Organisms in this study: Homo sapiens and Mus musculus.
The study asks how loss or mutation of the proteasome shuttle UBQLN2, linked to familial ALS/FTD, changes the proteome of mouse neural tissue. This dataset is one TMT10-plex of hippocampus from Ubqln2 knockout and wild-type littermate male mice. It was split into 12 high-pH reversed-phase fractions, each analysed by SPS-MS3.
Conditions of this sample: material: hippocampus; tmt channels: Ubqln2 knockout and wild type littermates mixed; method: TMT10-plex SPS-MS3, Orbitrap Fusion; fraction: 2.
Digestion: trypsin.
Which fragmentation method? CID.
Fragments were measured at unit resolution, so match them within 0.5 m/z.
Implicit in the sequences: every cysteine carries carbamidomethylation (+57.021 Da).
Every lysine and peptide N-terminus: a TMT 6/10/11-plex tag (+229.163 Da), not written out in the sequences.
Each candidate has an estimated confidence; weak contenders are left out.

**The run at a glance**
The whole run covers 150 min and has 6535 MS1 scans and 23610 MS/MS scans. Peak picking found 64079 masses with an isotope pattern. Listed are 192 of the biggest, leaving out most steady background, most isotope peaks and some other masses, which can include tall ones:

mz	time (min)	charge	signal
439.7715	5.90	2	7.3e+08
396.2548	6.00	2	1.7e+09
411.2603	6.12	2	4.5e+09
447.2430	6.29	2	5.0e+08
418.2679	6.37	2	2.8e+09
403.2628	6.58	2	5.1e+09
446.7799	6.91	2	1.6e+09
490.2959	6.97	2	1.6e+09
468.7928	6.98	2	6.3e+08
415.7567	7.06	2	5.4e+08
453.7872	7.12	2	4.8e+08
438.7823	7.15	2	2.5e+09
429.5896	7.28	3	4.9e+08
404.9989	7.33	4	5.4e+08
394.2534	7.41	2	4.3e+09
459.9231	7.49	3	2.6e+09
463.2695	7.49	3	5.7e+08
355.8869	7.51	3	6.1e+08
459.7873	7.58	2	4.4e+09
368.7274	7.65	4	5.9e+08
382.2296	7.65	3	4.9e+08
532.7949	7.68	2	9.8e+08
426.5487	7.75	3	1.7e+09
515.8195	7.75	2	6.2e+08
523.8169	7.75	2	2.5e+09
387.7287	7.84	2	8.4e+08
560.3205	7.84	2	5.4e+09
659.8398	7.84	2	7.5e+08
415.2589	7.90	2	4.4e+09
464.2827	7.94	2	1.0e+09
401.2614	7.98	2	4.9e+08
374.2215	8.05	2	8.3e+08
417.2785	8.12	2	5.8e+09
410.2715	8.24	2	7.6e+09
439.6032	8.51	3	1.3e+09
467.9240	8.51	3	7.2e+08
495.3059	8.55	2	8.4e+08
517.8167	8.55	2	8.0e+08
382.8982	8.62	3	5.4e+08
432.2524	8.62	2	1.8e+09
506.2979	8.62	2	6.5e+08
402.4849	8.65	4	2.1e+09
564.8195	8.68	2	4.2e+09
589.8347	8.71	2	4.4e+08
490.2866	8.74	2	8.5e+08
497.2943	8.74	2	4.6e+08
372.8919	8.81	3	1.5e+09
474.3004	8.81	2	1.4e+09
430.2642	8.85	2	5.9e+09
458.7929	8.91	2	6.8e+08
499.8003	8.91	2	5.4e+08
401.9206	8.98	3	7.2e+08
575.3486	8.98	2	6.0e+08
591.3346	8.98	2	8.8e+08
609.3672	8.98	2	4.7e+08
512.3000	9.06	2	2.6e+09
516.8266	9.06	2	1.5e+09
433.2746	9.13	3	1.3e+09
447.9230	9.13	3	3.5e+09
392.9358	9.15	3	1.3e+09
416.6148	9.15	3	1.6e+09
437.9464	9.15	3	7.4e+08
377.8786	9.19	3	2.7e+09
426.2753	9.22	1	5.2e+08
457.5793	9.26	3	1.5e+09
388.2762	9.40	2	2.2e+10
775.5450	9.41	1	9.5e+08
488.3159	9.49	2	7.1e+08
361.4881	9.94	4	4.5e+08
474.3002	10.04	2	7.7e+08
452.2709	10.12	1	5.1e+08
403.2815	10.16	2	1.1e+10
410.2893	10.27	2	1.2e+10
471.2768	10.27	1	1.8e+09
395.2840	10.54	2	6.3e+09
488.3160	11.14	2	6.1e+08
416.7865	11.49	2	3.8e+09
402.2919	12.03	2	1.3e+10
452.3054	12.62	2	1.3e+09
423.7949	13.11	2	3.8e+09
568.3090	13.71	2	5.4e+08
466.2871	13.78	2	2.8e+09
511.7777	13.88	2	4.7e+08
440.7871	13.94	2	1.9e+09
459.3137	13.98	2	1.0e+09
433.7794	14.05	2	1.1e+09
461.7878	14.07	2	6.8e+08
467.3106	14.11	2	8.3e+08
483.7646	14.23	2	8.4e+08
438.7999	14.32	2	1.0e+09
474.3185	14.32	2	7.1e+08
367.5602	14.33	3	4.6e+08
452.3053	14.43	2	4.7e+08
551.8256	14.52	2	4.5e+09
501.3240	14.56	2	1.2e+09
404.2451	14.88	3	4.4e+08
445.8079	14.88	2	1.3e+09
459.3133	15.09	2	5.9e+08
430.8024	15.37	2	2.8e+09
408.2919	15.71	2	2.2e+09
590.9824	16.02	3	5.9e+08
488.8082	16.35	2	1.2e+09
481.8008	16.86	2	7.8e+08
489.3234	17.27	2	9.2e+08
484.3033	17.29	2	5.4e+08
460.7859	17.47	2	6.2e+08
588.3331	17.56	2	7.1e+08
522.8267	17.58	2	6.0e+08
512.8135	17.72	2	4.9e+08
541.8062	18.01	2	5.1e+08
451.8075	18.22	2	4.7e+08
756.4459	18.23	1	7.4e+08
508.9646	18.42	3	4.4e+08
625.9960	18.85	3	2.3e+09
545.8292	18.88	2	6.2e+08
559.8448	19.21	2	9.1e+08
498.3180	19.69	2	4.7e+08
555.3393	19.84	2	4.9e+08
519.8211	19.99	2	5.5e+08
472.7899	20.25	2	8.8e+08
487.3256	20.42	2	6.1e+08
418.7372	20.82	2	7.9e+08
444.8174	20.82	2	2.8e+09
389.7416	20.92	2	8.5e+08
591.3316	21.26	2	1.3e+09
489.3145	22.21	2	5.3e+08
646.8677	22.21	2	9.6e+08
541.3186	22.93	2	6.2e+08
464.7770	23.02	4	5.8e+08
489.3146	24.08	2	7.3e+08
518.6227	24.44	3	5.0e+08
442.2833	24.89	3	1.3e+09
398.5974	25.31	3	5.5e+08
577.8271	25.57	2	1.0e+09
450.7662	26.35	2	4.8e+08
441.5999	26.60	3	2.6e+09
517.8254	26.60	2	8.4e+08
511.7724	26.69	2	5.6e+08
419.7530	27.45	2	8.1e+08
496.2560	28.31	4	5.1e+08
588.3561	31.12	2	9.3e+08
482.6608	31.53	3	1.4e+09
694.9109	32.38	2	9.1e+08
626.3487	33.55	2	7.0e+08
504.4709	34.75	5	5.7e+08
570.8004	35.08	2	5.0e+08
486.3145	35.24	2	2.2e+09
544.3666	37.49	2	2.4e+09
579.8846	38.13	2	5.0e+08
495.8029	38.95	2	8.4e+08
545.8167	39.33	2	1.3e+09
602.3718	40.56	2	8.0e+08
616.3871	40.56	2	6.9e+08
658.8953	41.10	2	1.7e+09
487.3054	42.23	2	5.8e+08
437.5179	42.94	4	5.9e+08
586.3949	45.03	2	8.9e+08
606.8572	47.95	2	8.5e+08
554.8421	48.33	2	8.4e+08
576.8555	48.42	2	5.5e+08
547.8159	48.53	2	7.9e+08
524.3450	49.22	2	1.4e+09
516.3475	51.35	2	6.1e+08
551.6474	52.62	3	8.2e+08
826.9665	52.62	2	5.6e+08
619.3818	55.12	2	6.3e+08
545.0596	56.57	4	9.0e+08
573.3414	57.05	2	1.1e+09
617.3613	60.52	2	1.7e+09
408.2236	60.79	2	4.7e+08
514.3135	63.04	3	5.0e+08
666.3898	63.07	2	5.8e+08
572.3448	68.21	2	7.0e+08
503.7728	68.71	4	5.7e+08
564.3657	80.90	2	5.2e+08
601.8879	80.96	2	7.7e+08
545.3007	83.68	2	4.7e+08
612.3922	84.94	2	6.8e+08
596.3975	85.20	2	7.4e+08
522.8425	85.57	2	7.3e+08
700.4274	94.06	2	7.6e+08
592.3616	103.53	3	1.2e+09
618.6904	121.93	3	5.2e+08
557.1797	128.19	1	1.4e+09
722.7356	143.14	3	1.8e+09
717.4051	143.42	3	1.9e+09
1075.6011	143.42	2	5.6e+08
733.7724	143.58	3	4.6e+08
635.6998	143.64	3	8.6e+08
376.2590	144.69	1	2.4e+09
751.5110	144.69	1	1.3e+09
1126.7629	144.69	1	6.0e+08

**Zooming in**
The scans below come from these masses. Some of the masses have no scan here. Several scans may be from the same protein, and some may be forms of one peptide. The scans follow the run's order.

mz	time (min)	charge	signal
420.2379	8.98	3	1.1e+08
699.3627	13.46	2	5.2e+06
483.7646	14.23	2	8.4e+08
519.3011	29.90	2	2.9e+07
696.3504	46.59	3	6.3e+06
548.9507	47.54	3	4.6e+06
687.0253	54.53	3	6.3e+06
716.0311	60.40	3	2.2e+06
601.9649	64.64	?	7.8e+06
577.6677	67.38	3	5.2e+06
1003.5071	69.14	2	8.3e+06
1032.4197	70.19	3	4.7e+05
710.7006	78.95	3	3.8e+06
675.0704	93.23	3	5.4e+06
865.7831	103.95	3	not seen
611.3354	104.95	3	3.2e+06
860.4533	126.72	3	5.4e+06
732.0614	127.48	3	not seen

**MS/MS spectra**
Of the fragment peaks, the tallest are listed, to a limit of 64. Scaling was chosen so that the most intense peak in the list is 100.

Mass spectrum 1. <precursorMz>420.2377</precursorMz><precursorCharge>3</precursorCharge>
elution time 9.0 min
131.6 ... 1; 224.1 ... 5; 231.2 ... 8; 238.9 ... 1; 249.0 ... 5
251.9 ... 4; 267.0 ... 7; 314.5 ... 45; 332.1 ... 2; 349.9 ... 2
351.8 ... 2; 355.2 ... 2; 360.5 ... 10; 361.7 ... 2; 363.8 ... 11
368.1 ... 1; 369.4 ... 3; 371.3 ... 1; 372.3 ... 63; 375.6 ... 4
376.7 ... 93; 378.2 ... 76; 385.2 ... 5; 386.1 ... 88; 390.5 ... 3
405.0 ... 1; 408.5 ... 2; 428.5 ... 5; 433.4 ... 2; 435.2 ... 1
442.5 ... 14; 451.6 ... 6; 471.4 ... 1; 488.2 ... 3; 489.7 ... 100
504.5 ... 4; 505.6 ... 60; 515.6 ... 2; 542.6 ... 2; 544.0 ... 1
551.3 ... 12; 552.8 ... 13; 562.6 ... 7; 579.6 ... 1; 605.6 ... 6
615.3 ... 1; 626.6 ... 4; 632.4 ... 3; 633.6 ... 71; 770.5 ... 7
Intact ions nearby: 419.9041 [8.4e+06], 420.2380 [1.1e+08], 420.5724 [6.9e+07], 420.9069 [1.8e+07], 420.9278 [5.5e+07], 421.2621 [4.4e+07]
Suggested sequence: CDGAHIK
Probability correct: 98%
Could also be: none in contention
Assigned peaks:
* 376.7 = y1
* 378.2 = y5²⁺
* 386.1 = b5²⁺
* 390.5 = b1
* 442.5 = b6²⁺
* 489.7 = y2
* 505.6 = b2
* 562.6 = b3
* 626.6 = y3
* 633.6 = b4
* 770.5 = b5

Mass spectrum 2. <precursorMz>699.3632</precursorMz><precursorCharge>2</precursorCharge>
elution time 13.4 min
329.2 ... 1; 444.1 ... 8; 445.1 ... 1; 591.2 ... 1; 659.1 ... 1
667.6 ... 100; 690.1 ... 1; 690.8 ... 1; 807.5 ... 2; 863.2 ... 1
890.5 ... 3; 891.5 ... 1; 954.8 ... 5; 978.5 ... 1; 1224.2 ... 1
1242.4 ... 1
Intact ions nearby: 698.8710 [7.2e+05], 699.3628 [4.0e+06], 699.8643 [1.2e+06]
Suggested sequence: VDM[Oxidation]PCSSK
Probability correct: 90%
Could also be: none in contention
Assigned peaks:
* 329.2 = b1
* 444.1 = b2
* 591.2 = b3
* 807.5 = y5

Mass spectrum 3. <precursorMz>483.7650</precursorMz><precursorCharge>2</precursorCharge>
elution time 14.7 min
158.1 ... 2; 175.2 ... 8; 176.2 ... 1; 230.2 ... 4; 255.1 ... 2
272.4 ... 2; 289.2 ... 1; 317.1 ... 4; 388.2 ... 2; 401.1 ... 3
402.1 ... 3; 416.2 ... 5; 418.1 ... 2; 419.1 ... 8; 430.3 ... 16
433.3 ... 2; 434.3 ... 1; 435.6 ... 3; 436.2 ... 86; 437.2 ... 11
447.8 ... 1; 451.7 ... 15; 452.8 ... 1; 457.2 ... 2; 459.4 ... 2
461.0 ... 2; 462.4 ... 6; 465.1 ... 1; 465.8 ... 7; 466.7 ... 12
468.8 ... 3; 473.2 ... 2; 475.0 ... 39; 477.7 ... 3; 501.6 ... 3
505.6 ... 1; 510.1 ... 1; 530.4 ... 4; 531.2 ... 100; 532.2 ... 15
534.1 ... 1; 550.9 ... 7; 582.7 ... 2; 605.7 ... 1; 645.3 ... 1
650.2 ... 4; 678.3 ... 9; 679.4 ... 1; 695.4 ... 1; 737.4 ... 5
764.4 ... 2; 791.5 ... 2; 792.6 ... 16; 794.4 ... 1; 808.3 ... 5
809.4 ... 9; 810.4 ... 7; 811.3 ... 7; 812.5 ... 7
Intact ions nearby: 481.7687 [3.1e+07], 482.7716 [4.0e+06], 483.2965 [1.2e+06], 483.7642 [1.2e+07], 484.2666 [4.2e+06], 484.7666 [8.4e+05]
Suggested sequence: VSDFGGR
Probability correct: 45%
Could also be: none in contention
Assigned peaks:
* 175.2 = y1
* 416.2 = b2
* 419.1 = y4-NH3
* 436.2 = y4
* 437.2 = y4+i
* 475.0 = precursor-H2O²⁺
* 531.2 = b3
* 532.2 = b3+i
* 678.3 = b4
* 679.4 = b4+i

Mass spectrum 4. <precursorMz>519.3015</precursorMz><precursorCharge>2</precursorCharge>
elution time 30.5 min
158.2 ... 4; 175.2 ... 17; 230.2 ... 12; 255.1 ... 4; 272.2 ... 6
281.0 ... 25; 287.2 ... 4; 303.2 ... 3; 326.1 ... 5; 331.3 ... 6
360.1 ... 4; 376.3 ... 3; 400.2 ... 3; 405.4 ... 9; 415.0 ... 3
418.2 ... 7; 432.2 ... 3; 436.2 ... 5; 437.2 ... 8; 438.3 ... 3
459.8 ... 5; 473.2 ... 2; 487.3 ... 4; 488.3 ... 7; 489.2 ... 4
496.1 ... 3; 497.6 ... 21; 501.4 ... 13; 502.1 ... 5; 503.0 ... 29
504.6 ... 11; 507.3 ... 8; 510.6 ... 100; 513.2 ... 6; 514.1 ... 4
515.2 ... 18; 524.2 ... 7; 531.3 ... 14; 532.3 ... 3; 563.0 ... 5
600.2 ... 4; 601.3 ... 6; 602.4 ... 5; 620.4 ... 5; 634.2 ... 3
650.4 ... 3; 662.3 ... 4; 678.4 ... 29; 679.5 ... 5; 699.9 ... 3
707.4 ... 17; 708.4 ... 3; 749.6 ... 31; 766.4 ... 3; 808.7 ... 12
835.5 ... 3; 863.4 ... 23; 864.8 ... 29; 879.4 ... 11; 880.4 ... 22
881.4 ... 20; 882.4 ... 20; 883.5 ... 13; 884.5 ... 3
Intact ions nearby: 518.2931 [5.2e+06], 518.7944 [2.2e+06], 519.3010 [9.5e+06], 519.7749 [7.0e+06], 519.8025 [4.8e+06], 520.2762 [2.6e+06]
Suggested sequence: TSLFANR
Probability correct: 99%
Could also be: none in contention
Assigned peaks:
* 158.2 = y1-NH3
* 175.2 = y1
* 272.2 = y2-NH3
* 303.2 = a1
* 331.3 = b1
* 360.1 = y3
* 400.2 = b2-H2O
* 418.2 = b2
* 507.3 = y4
* 510.6 = precursor-H2O²⁺
* 531.3 = b3
* 532.3 = b3+i
* 620.4 = y5
* 650.4 = a4
* 678.4 = b4
* 679.5 = b4+i
* 707.4 = y6
* 708.4 = y6+i
* 749.6 = b5
* 835.5 = a6
* 863.4 = b6

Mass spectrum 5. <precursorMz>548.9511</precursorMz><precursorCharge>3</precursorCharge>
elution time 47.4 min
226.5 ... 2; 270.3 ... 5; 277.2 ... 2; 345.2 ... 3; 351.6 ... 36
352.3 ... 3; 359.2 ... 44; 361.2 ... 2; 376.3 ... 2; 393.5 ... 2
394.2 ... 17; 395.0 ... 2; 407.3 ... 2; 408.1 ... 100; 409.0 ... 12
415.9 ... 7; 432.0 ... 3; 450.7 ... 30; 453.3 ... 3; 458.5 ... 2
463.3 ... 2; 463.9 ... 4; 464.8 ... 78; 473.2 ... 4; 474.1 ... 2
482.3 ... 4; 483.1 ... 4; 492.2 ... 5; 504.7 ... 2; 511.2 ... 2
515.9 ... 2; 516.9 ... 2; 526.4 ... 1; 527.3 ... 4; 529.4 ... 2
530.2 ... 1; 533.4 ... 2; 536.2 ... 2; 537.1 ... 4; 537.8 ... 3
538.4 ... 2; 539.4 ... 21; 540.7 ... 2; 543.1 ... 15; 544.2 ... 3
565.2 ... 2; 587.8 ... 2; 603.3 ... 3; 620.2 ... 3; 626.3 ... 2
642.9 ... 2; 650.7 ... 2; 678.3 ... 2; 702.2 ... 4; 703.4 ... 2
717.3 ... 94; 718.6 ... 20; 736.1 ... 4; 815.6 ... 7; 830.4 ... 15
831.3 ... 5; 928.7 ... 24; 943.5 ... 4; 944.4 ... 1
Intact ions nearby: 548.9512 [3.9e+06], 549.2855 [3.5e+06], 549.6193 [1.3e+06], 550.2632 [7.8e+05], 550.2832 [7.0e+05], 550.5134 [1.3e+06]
Suggested sequence: N[Deamidated]GHYIIPQMADR
Probability correct: 99%
Could also be: none in contention
Assigned peaks:
* 270.3 = b3²⁺
* 345.2 = b1
* 351.6 = b4²⁺
* 359.2 = y6²⁺
* 408.1 = b5²⁺
* 464.8 = b6²⁺
* 492.2 = y4
* 539.4 = b3
* 543.1 = precursor-H2O³⁺
* 603.3 = y5-NH3
* 620.2 = y5
* 650.7 = y11²⁺
* 702.2 = b4
* 703.4 = b4+i
* 717.3 = y6
* 830.4 = y7
* 831.3 = y7+i
* 943.5 = y8
* 944.4 = y8+i

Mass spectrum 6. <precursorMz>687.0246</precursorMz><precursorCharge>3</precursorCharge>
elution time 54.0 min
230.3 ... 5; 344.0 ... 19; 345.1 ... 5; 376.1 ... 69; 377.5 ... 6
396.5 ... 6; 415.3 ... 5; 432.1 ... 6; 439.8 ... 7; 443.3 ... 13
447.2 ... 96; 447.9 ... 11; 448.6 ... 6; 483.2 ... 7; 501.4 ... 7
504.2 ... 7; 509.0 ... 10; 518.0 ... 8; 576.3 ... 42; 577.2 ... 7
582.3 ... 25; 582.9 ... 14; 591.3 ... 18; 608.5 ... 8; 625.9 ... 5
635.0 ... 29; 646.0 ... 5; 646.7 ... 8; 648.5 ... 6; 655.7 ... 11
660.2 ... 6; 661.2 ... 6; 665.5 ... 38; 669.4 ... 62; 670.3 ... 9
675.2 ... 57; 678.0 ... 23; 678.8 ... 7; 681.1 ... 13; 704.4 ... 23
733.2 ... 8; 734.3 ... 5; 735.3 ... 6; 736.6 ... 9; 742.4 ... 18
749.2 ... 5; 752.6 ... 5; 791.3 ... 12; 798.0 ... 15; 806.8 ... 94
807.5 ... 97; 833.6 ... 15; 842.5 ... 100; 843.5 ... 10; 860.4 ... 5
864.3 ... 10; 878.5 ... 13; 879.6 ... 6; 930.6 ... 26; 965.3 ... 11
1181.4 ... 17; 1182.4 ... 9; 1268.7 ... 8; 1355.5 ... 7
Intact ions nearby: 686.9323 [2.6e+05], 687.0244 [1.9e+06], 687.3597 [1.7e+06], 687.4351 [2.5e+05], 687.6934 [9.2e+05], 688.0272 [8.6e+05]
Suggested sequence: ASLSFETSESSQEAK
Probability correct: 99%
Could also be: none in contention
Assigned peaks:
* 376.1 = y1
* 439.8 = y6²⁺
* 447.2 = y2
* 504.2 = y7²⁺
* 576.3 = y3
* 577.2 = y3+i
* 582.3 = b9-H2O²⁺
* 591.3 = b9²⁺
* 625.9 = b10-H2O²⁺
* 635.0 = b10²⁺
* 669.4 = b11-H2O²⁺
* 681.1 = precursor-H2O³⁺
* 704.4 = y4
* 733.2 = b12-H2O²⁺
* 735.3 = b5
* 736.6 = y11²⁺
* 742.4 = b12²⁺
* 791.3 = y5
* 798.0 = b13-H2O²⁺
* 806.8 = b13²⁺
* 833.6 = b14-H2O²⁺
* 842.5 = b14²⁺
* 860.4 = y6-H2O
* 864.3 = b6
* 878.5 = y6
* 879.6 = y6+i
* 965.3 = b7
* 1181.4 = b9
* 1182.4 = b9+i
* 1355.5 = b11

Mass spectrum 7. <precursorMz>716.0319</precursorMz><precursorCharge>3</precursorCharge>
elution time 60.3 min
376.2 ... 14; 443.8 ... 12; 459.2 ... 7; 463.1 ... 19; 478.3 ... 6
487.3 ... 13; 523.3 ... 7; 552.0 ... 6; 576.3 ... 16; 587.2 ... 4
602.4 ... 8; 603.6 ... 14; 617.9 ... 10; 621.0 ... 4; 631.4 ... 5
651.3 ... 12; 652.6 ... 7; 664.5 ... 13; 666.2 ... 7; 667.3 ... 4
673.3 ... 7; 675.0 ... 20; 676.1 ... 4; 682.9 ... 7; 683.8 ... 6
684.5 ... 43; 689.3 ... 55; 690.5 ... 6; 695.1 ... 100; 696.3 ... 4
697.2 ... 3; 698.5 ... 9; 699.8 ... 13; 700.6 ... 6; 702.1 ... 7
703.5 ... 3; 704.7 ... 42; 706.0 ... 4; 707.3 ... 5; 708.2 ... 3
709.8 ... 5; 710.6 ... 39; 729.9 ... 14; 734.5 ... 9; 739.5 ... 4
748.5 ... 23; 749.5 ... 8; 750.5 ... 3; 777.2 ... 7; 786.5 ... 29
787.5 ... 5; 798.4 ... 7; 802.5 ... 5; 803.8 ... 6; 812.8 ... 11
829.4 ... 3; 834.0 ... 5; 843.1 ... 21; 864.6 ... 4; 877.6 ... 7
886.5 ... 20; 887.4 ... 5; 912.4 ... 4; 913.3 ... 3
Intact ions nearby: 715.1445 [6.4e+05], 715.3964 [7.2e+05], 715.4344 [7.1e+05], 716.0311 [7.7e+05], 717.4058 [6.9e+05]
Suggested sequence: YINEHSFNNFQM[Oxidation]K
Probability correct: 99%
Could also be: none in contention
Assigned peaks:
* 376.2 = y1
* 443.8 = b5²⁺
* 487.3 = b6²⁺
* 523.3 = y2
* 617.9 = b8²⁺
* 651.3 = y3
* 675.0 = b9²⁺
* 699.8 = y9²⁺
* 748.5 = b10²⁺
* 798.4 = y4
* 812.8 = b11²⁺
* 886.5 = b5
* 887.4 = b5+i
* 912.4 = y5

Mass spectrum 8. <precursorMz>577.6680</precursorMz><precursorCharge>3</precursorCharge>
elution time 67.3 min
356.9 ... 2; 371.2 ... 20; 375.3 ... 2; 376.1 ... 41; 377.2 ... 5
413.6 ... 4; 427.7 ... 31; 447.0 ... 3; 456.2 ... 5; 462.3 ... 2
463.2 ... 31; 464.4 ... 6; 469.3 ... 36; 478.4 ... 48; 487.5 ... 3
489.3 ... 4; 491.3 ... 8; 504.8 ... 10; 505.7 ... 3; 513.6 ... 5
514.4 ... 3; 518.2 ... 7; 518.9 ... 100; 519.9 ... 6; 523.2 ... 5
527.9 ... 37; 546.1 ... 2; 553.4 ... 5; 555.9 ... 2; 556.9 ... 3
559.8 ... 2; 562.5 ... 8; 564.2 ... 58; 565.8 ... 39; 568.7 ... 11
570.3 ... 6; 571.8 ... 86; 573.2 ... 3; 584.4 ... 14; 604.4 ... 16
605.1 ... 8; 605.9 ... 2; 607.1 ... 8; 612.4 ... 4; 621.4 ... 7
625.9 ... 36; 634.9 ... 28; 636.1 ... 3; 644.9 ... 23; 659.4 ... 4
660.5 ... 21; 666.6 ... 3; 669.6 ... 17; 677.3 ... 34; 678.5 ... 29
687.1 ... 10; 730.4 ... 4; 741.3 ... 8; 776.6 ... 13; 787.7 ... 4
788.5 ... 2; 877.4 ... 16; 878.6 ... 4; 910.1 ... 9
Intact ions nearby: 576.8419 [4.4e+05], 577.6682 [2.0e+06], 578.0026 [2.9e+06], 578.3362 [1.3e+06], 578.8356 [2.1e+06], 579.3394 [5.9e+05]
Suggested sequence: DMQHLTVLTSK
Probability correct: 99%
Could also be: none in contention
Assigned peaks:
* 371.2 = b4²⁺
* 376.1 = y1
* 377.2 = y1+i
* 427.7 = b5²⁺
* 463.2 = y2
* 469.3 = b6-H2O²⁺
* 478.4 = b6²⁺
* 518.9 = b7-H2O²⁺
* 527.9 = b7²⁺
* 564.2 = y3 or y8²⁺
* 571.8 = precursor-H2O³⁺
* 584.4 = b8²⁺
* 604.4 = b3
* 625.9 = b9-H2O²⁺
* 634.9 = b9²⁺
* 677.3 = y4
* 741.3 = b4
* 877.4 = y6
* 878.6 = y6+i

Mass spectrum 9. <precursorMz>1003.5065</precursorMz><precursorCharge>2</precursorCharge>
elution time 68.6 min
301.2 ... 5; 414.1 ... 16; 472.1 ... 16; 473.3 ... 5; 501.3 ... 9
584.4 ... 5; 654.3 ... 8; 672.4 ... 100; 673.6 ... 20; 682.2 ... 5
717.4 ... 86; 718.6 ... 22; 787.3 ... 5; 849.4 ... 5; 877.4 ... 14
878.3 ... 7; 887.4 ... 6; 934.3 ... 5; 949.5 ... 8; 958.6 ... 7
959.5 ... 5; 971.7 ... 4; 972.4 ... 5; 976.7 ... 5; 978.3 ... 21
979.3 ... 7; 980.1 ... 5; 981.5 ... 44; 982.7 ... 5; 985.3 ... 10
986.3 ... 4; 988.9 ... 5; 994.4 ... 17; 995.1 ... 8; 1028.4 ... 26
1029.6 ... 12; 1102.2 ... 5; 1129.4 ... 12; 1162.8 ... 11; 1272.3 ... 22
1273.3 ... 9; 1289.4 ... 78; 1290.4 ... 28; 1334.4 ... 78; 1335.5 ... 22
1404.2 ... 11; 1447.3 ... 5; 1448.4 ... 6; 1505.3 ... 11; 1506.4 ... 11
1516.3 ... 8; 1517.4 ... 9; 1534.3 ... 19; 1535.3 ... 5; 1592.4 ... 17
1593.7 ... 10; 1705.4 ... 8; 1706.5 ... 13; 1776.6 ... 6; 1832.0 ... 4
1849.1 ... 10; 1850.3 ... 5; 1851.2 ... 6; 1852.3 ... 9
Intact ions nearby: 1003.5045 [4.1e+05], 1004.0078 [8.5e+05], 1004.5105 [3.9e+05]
Suggested sequence: ALSTDCTPSGDLSPLSR
Probability correct: 99%
Could also be: none in contention
Assigned peaks:
* 301.2 = b1
* 414.1 = b2
* 472.1 = y4
* 501.3 = b3
* 584.4 = b4-H2O
* 654.3 = y6-H2O
* 672.4 = y6
* 717.4 = b5
* 718.6 = b5+i
* 787.3 = y7
* 849.4 = a6
* 877.4 = b6
* 878.3 = b6+i
* 978.3 = b7
* 979.3 = b7+i
* 994.4 = precursor-H2O²⁺
* 1028.4 = y10
* 1029.6 = y10+i
* 1129.4 = y11
* 1272.3 = y12-NH3
* 1273.3 = y12-NH3+i
* 1289.4 = y12
* 1290.4 = y12+i
* 1334.4 = b11
* 1335.5 = b11+i
* 1404.2 = y13
* 1447.3 = b12
* 1448.4 = b12+i
* 1505.3 = y14
* 1506.4 = y14+i
* 1592.4 = y15

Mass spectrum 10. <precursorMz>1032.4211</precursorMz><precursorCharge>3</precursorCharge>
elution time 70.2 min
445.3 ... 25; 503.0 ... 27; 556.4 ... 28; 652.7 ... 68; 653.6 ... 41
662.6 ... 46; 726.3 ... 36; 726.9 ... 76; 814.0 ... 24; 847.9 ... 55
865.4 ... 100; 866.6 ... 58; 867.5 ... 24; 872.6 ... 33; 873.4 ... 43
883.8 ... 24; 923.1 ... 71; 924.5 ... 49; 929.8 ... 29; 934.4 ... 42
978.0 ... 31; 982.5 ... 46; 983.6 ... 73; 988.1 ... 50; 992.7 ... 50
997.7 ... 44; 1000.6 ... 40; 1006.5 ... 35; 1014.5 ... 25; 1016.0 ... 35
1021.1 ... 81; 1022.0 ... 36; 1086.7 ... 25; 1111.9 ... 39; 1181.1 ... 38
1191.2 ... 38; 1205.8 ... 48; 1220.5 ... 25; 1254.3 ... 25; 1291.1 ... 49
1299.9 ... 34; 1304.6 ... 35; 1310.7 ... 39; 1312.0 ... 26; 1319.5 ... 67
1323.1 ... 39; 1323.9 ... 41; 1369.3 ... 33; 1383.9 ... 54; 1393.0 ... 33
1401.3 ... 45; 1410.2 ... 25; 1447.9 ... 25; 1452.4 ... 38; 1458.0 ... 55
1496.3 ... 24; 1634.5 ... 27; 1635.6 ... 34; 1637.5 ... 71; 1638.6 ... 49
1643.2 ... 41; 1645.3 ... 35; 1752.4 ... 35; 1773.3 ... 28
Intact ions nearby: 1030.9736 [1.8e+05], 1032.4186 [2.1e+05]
Suggested sequence: no reliable match

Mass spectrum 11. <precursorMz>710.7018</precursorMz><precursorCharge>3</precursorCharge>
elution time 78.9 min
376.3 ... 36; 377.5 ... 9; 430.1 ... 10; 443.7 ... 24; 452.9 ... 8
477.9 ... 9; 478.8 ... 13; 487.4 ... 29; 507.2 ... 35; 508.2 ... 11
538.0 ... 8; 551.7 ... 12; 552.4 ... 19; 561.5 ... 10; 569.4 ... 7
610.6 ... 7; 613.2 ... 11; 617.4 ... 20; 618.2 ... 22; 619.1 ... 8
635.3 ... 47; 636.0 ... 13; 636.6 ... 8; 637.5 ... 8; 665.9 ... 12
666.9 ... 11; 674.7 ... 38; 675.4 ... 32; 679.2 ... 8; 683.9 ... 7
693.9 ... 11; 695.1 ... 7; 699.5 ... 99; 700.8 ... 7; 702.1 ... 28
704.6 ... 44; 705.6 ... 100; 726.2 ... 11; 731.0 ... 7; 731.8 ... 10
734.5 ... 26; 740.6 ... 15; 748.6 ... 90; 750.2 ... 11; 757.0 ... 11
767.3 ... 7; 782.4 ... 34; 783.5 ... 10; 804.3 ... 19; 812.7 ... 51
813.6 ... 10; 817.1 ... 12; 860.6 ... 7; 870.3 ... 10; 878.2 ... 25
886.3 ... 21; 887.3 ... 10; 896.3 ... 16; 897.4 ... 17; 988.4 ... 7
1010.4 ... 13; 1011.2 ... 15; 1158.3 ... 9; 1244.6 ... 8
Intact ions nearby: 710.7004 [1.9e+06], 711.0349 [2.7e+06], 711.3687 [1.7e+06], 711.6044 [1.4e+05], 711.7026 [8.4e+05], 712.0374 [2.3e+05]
Compared with scan 7, the neutral mass is about 15.99 Da lighter. Shared peaks include that scan's b5, b5²⁺, b6²⁺, b9²⁺, b10²⁺ and y1. Shifted by that mass: scan 7's y2 to 507.2, y3 to 635.3, y4 to 782.4, y5 to 896.3.
Suggested sequence: YINEHSFNNFQMK
Probability correct: 99%
Could also be: none in contention
Assigned peaks:
* 376.3 = y1
* 443.7 = b5²⁺
* 487.4 = b6²⁺
* 507.2 = y2
* 508.2 = y2+i
* 551.7 = b7-H2O²⁺
* 618.2 = b8²⁺ or y3-NH3
* 635.3 = y3
* 665.9 = b9-H2O²⁺
* 674.7 = b9²⁺
* 704.6 = precursor-H2O³⁺
* 748.6 = b10²⁺
* 782.4 = y4
* 783.5 = y4+i
* 812.7 = y11²⁺ or b11²⁺
* 886.3 = b5
* 887.3 = b5+i
* 896.3 = y5
* 1010.4 = y6
* 1244.6 = y8

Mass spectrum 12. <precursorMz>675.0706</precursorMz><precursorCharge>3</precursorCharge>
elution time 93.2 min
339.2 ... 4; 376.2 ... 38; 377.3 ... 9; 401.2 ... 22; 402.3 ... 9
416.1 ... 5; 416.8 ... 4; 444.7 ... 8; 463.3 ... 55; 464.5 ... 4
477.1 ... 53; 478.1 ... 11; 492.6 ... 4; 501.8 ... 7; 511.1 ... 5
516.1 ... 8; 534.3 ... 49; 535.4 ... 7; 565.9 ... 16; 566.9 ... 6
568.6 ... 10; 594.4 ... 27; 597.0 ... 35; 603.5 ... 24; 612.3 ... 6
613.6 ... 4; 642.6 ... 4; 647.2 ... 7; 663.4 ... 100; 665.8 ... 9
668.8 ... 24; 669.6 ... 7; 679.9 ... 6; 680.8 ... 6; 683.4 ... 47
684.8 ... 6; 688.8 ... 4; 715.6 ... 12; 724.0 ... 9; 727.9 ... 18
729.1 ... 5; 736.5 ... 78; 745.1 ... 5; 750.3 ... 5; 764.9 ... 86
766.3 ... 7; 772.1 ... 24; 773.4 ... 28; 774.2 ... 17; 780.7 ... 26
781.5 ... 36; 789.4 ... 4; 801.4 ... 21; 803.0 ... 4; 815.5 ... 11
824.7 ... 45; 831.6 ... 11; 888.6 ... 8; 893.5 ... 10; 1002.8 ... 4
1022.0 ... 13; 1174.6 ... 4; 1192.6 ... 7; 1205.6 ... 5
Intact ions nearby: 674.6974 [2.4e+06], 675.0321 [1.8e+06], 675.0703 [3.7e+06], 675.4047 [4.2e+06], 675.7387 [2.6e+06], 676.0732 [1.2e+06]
Suggested sequence: TAPLAPLQNGPSLASK
Probability correct: 99%
Could also be: none in contention
Assigned peaks:
* 376.2 = y1
* 377.3 = y1+i
* 444.7 = y7²⁺
* 463.3 = y2
* 464.5 = y2+i
* 501.8 = y8²⁺
* 534.3 = y3
* 535.4 = y3+i
* 565.9 = y9²⁺
* 568.6 = b9²⁺
* 594.4 = b4-H2O
* 597.0 = b10²⁺
* 612.3 = b4
* 647.2 = y4
* 679.9 = b12-H2O²⁺
* 683.4 = b5
* 736.5 = b13-H2O²⁺
* 772.1 = b14-H2O²⁺
* 780.7 = b6 or b14²⁺
* 815.5 = b15-H2O²⁺
* 824.7 = b15²⁺
* 831.6 = y6
* 888.6 = y7
* 893.5 = b7
* 1174.6 = b10-H2O
* 1192.6 = b10

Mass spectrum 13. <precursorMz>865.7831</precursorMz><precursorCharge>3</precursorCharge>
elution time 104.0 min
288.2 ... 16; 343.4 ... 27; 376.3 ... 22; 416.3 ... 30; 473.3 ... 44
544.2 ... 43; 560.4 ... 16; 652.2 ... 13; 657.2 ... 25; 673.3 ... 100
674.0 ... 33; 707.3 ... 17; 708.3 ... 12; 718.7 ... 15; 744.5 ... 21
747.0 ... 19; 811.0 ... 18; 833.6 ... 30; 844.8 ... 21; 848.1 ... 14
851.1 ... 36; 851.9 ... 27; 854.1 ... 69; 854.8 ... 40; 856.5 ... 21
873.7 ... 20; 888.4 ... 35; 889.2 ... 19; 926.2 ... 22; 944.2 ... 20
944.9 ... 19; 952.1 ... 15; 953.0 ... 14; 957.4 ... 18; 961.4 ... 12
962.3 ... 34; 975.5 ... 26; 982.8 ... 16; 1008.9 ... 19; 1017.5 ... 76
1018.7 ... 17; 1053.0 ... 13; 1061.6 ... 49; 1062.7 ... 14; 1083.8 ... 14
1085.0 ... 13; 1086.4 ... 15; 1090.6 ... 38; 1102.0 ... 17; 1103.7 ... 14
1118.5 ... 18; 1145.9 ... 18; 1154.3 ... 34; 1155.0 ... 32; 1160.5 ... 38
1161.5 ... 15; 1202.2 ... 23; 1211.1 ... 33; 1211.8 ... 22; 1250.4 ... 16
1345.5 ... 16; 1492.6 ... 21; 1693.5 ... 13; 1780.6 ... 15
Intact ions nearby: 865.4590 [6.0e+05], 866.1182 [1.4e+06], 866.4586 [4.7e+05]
Suggested sequence: IQTQM[Oxidation]DVVNAFQSGSSIQGALR
Probability correct: 99%
Could also be: none in contention
Assigned peaks:
* 288.2 = y2
* 343.4 = b1
* 416.3 = y4 or y8²⁺
* 544.2 = y5
* 652.2 = y13-H2O²⁺
* 657.2 = y6
* 673.3 = b10²⁺
* 718.7 = y14²⁺
* 744.5 = y7
* 747.0 = b11²⁺
* 811.0 = b12²⁺
* 854.1 = b13²⁺
* 873.7 = b14-H2O²⁺
* 888.4 = y9
* 889.2 = y9+i
* 926.2 = b15²⁺
* 944.2 = b6-H2O
* 957.4 = y10-H2O
* 962.3 = b6
* 975.5 = y10
* 1017.5 = b17-H2O²⁺
* 1061.6 = b7
* 1062.7 = b7+i
* 1086.4 = y11-NH3
* 1090.6 = b18²⁺
* 1103.7 = y11
* 1154.3 = b20²⁺
* 1160.5 = b8
* 1161.5 = b8+i
* 1202.2 = b21-H2O²⁺
* 1211.1 = b21²⁺
* 1250.4 = y12
* 1345.5 = b10
* 1492.6 = b11

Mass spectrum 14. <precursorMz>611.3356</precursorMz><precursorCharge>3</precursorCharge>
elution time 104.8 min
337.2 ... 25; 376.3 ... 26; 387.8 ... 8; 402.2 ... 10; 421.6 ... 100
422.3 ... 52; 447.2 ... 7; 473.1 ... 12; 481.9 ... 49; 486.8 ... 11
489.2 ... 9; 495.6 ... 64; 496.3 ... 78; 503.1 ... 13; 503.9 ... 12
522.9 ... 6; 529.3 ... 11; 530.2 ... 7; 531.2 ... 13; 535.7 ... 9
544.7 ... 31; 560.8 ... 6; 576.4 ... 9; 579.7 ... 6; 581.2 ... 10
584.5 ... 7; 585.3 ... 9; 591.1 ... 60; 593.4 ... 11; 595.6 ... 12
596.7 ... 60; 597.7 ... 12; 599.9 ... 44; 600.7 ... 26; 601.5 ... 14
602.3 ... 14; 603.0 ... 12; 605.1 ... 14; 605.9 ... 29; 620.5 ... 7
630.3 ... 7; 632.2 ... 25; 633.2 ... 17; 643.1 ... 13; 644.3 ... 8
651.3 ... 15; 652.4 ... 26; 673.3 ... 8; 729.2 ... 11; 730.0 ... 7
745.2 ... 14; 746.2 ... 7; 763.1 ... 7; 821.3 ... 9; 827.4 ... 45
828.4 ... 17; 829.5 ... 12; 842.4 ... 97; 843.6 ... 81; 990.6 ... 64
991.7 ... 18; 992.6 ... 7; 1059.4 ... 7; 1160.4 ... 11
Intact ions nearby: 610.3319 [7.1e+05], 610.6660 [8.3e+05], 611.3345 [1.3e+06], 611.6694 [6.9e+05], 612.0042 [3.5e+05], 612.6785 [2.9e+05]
Suggested sequence: WIPSNYPITENIR
Probability correct: 99%
Could also be: none in contention
Assigned peaks:
* 402.2 = y3
* 421.6 = y7²⁺
* 486.8 = b6-H2O²⁺
* 495.6 = b6²⁺
* 503.1 = y8²⁺
* 529.3 = b2
* 531.2 = y4
* 544.7 = b7²⁺
* 632.2 = y5
* 651.3 = b9²⁺
* 652.4 = y11²⁺
* 745.2 = y6
* 746.2 = y6+i
* 827.4 = b5
* 828.4 = b5+i
* 842.4 = y7
* 990.6 = b6
* 991.7 = b6+i

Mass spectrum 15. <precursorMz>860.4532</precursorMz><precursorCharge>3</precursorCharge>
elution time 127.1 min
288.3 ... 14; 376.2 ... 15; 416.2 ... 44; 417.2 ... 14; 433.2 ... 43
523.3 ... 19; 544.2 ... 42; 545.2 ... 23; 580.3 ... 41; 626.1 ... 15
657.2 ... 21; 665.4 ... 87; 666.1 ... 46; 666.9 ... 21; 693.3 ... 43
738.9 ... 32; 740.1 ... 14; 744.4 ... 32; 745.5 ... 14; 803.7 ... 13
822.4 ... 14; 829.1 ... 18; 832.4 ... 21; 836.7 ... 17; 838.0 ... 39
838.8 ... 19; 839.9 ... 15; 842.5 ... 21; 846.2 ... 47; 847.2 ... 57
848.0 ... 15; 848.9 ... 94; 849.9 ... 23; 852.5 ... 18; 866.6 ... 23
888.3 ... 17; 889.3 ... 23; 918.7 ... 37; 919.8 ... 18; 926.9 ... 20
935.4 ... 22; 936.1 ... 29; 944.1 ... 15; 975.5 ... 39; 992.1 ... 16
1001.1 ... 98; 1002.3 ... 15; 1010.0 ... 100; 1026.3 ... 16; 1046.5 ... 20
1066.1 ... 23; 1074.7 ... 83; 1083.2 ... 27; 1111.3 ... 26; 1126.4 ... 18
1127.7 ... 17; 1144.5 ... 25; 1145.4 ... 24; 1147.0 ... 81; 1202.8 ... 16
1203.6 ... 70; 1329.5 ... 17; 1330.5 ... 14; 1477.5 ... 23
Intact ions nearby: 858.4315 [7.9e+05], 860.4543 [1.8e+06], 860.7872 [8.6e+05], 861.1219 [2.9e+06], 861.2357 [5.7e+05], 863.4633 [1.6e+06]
Compared with scan 13, the neutral mass is about 15.99 Da lighter. Shared peaks include that scan's y2, y5, y7, y9 and y10. Moved by the same mass, divided by the ion's charge: scan 13's b8 to 1144.5, b10 to 1329.5, b10²⁺ to 665.4, b11²⁺ to 738.9, b13²⁺ to 846.2.
Suggested sequence: IQTQMDVVNAFQSGSSIQGALR
Probability correct: 90%
Could also be: none in contention
Assigned peaks:
* 288.3 = y2
* 416.2 = y4
* 417.2 = y4+i
* 544.2 = y5
* 626.1 = y12²⁺
* 665.4 = b10²⁺
* 738.9 = b11²⁺
* 744.4 = y7
* 745.5 = y7+i
* 846.2 = b13²⁺
* 888.3 = y9
* 918.7 = b15²⁺
* 975.5 = y10
* 1111.3 = b19²⁺
* 1144.5 = b8
* 1147.0 = b20²⁺
* 1329.5 = b10
* 1330.5 = b10+i

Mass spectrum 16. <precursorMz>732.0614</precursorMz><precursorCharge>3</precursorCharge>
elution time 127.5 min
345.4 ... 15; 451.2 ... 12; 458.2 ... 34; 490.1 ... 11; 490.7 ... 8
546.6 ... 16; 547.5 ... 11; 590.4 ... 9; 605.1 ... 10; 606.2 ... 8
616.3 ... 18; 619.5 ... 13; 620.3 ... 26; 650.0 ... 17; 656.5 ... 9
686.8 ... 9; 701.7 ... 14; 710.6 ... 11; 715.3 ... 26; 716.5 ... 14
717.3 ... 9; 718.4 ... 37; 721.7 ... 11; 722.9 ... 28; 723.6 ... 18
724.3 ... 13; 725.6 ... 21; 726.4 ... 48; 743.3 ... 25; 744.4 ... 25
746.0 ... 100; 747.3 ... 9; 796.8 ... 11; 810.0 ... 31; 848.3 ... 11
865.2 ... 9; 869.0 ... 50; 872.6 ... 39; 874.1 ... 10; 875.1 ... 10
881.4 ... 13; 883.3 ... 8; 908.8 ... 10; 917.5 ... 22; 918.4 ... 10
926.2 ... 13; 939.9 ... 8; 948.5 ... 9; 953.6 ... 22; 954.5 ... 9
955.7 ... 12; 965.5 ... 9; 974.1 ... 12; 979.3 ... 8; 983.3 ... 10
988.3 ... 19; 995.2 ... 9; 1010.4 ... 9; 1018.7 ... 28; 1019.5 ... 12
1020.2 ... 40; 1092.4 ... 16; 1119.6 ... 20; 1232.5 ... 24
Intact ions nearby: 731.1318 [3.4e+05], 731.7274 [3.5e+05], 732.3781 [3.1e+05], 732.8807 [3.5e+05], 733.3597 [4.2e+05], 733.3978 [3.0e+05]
Suggested sequence: no peptide assigned

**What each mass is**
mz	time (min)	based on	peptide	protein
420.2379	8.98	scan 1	CDGAHIK	Cisd1
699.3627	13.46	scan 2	VDM[Oxidation]PCSSK	Gprin1
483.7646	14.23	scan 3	VSDFGGR (only a guess)	Rpa1, if the peptide is right
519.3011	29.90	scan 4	TSLFANR	Agap2
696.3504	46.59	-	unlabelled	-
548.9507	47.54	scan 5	N[Deamidated]GHYIIPQMADR	Git1
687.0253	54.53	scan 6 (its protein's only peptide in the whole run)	ASLSFETSESSQEAK	Ip6k1 (rests on one peptide)
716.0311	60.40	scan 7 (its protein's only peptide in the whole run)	YINEHSFNNFQM[Oxidation]K	Adcy5 (rests on one peptide)
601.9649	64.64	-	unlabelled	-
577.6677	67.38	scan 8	DMQHLTVLTSK	Pcsk2
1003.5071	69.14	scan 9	ALSTDCTPSGDLSPLSR	Agap2
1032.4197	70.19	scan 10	unlabelled	-
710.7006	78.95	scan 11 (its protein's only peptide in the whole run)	YINEHSFNNFQMK	Adcy5 (rests on one peptide)
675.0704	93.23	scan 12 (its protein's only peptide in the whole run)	TAPLAPLQNGPSLASK	Mrtfb (rests on one peptide)
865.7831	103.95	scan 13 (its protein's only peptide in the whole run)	IQTQM[Oxidation]DVVNAFQSGSSIQGALR	ATP2B1 (or a close relative) (rests on one peptide)
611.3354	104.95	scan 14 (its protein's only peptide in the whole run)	WIPSNYPITENIR	Ttpal (rests on one peptide)
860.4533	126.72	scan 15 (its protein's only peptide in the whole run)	IQTQMDVVNAFQSGSSIQGALR	ATP2B1 (or a close relative) (rests on one peptide)
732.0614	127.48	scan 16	unlabelled	-

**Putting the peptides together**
- Scans 4 and 9: 2 peptides of Arf-GAP with GTPase, ANK repeat and PH domain-containing protein 2 (Agap2, Q3UHD9). These scans cover residues 641-647 and 800-816 of its 1186 residues.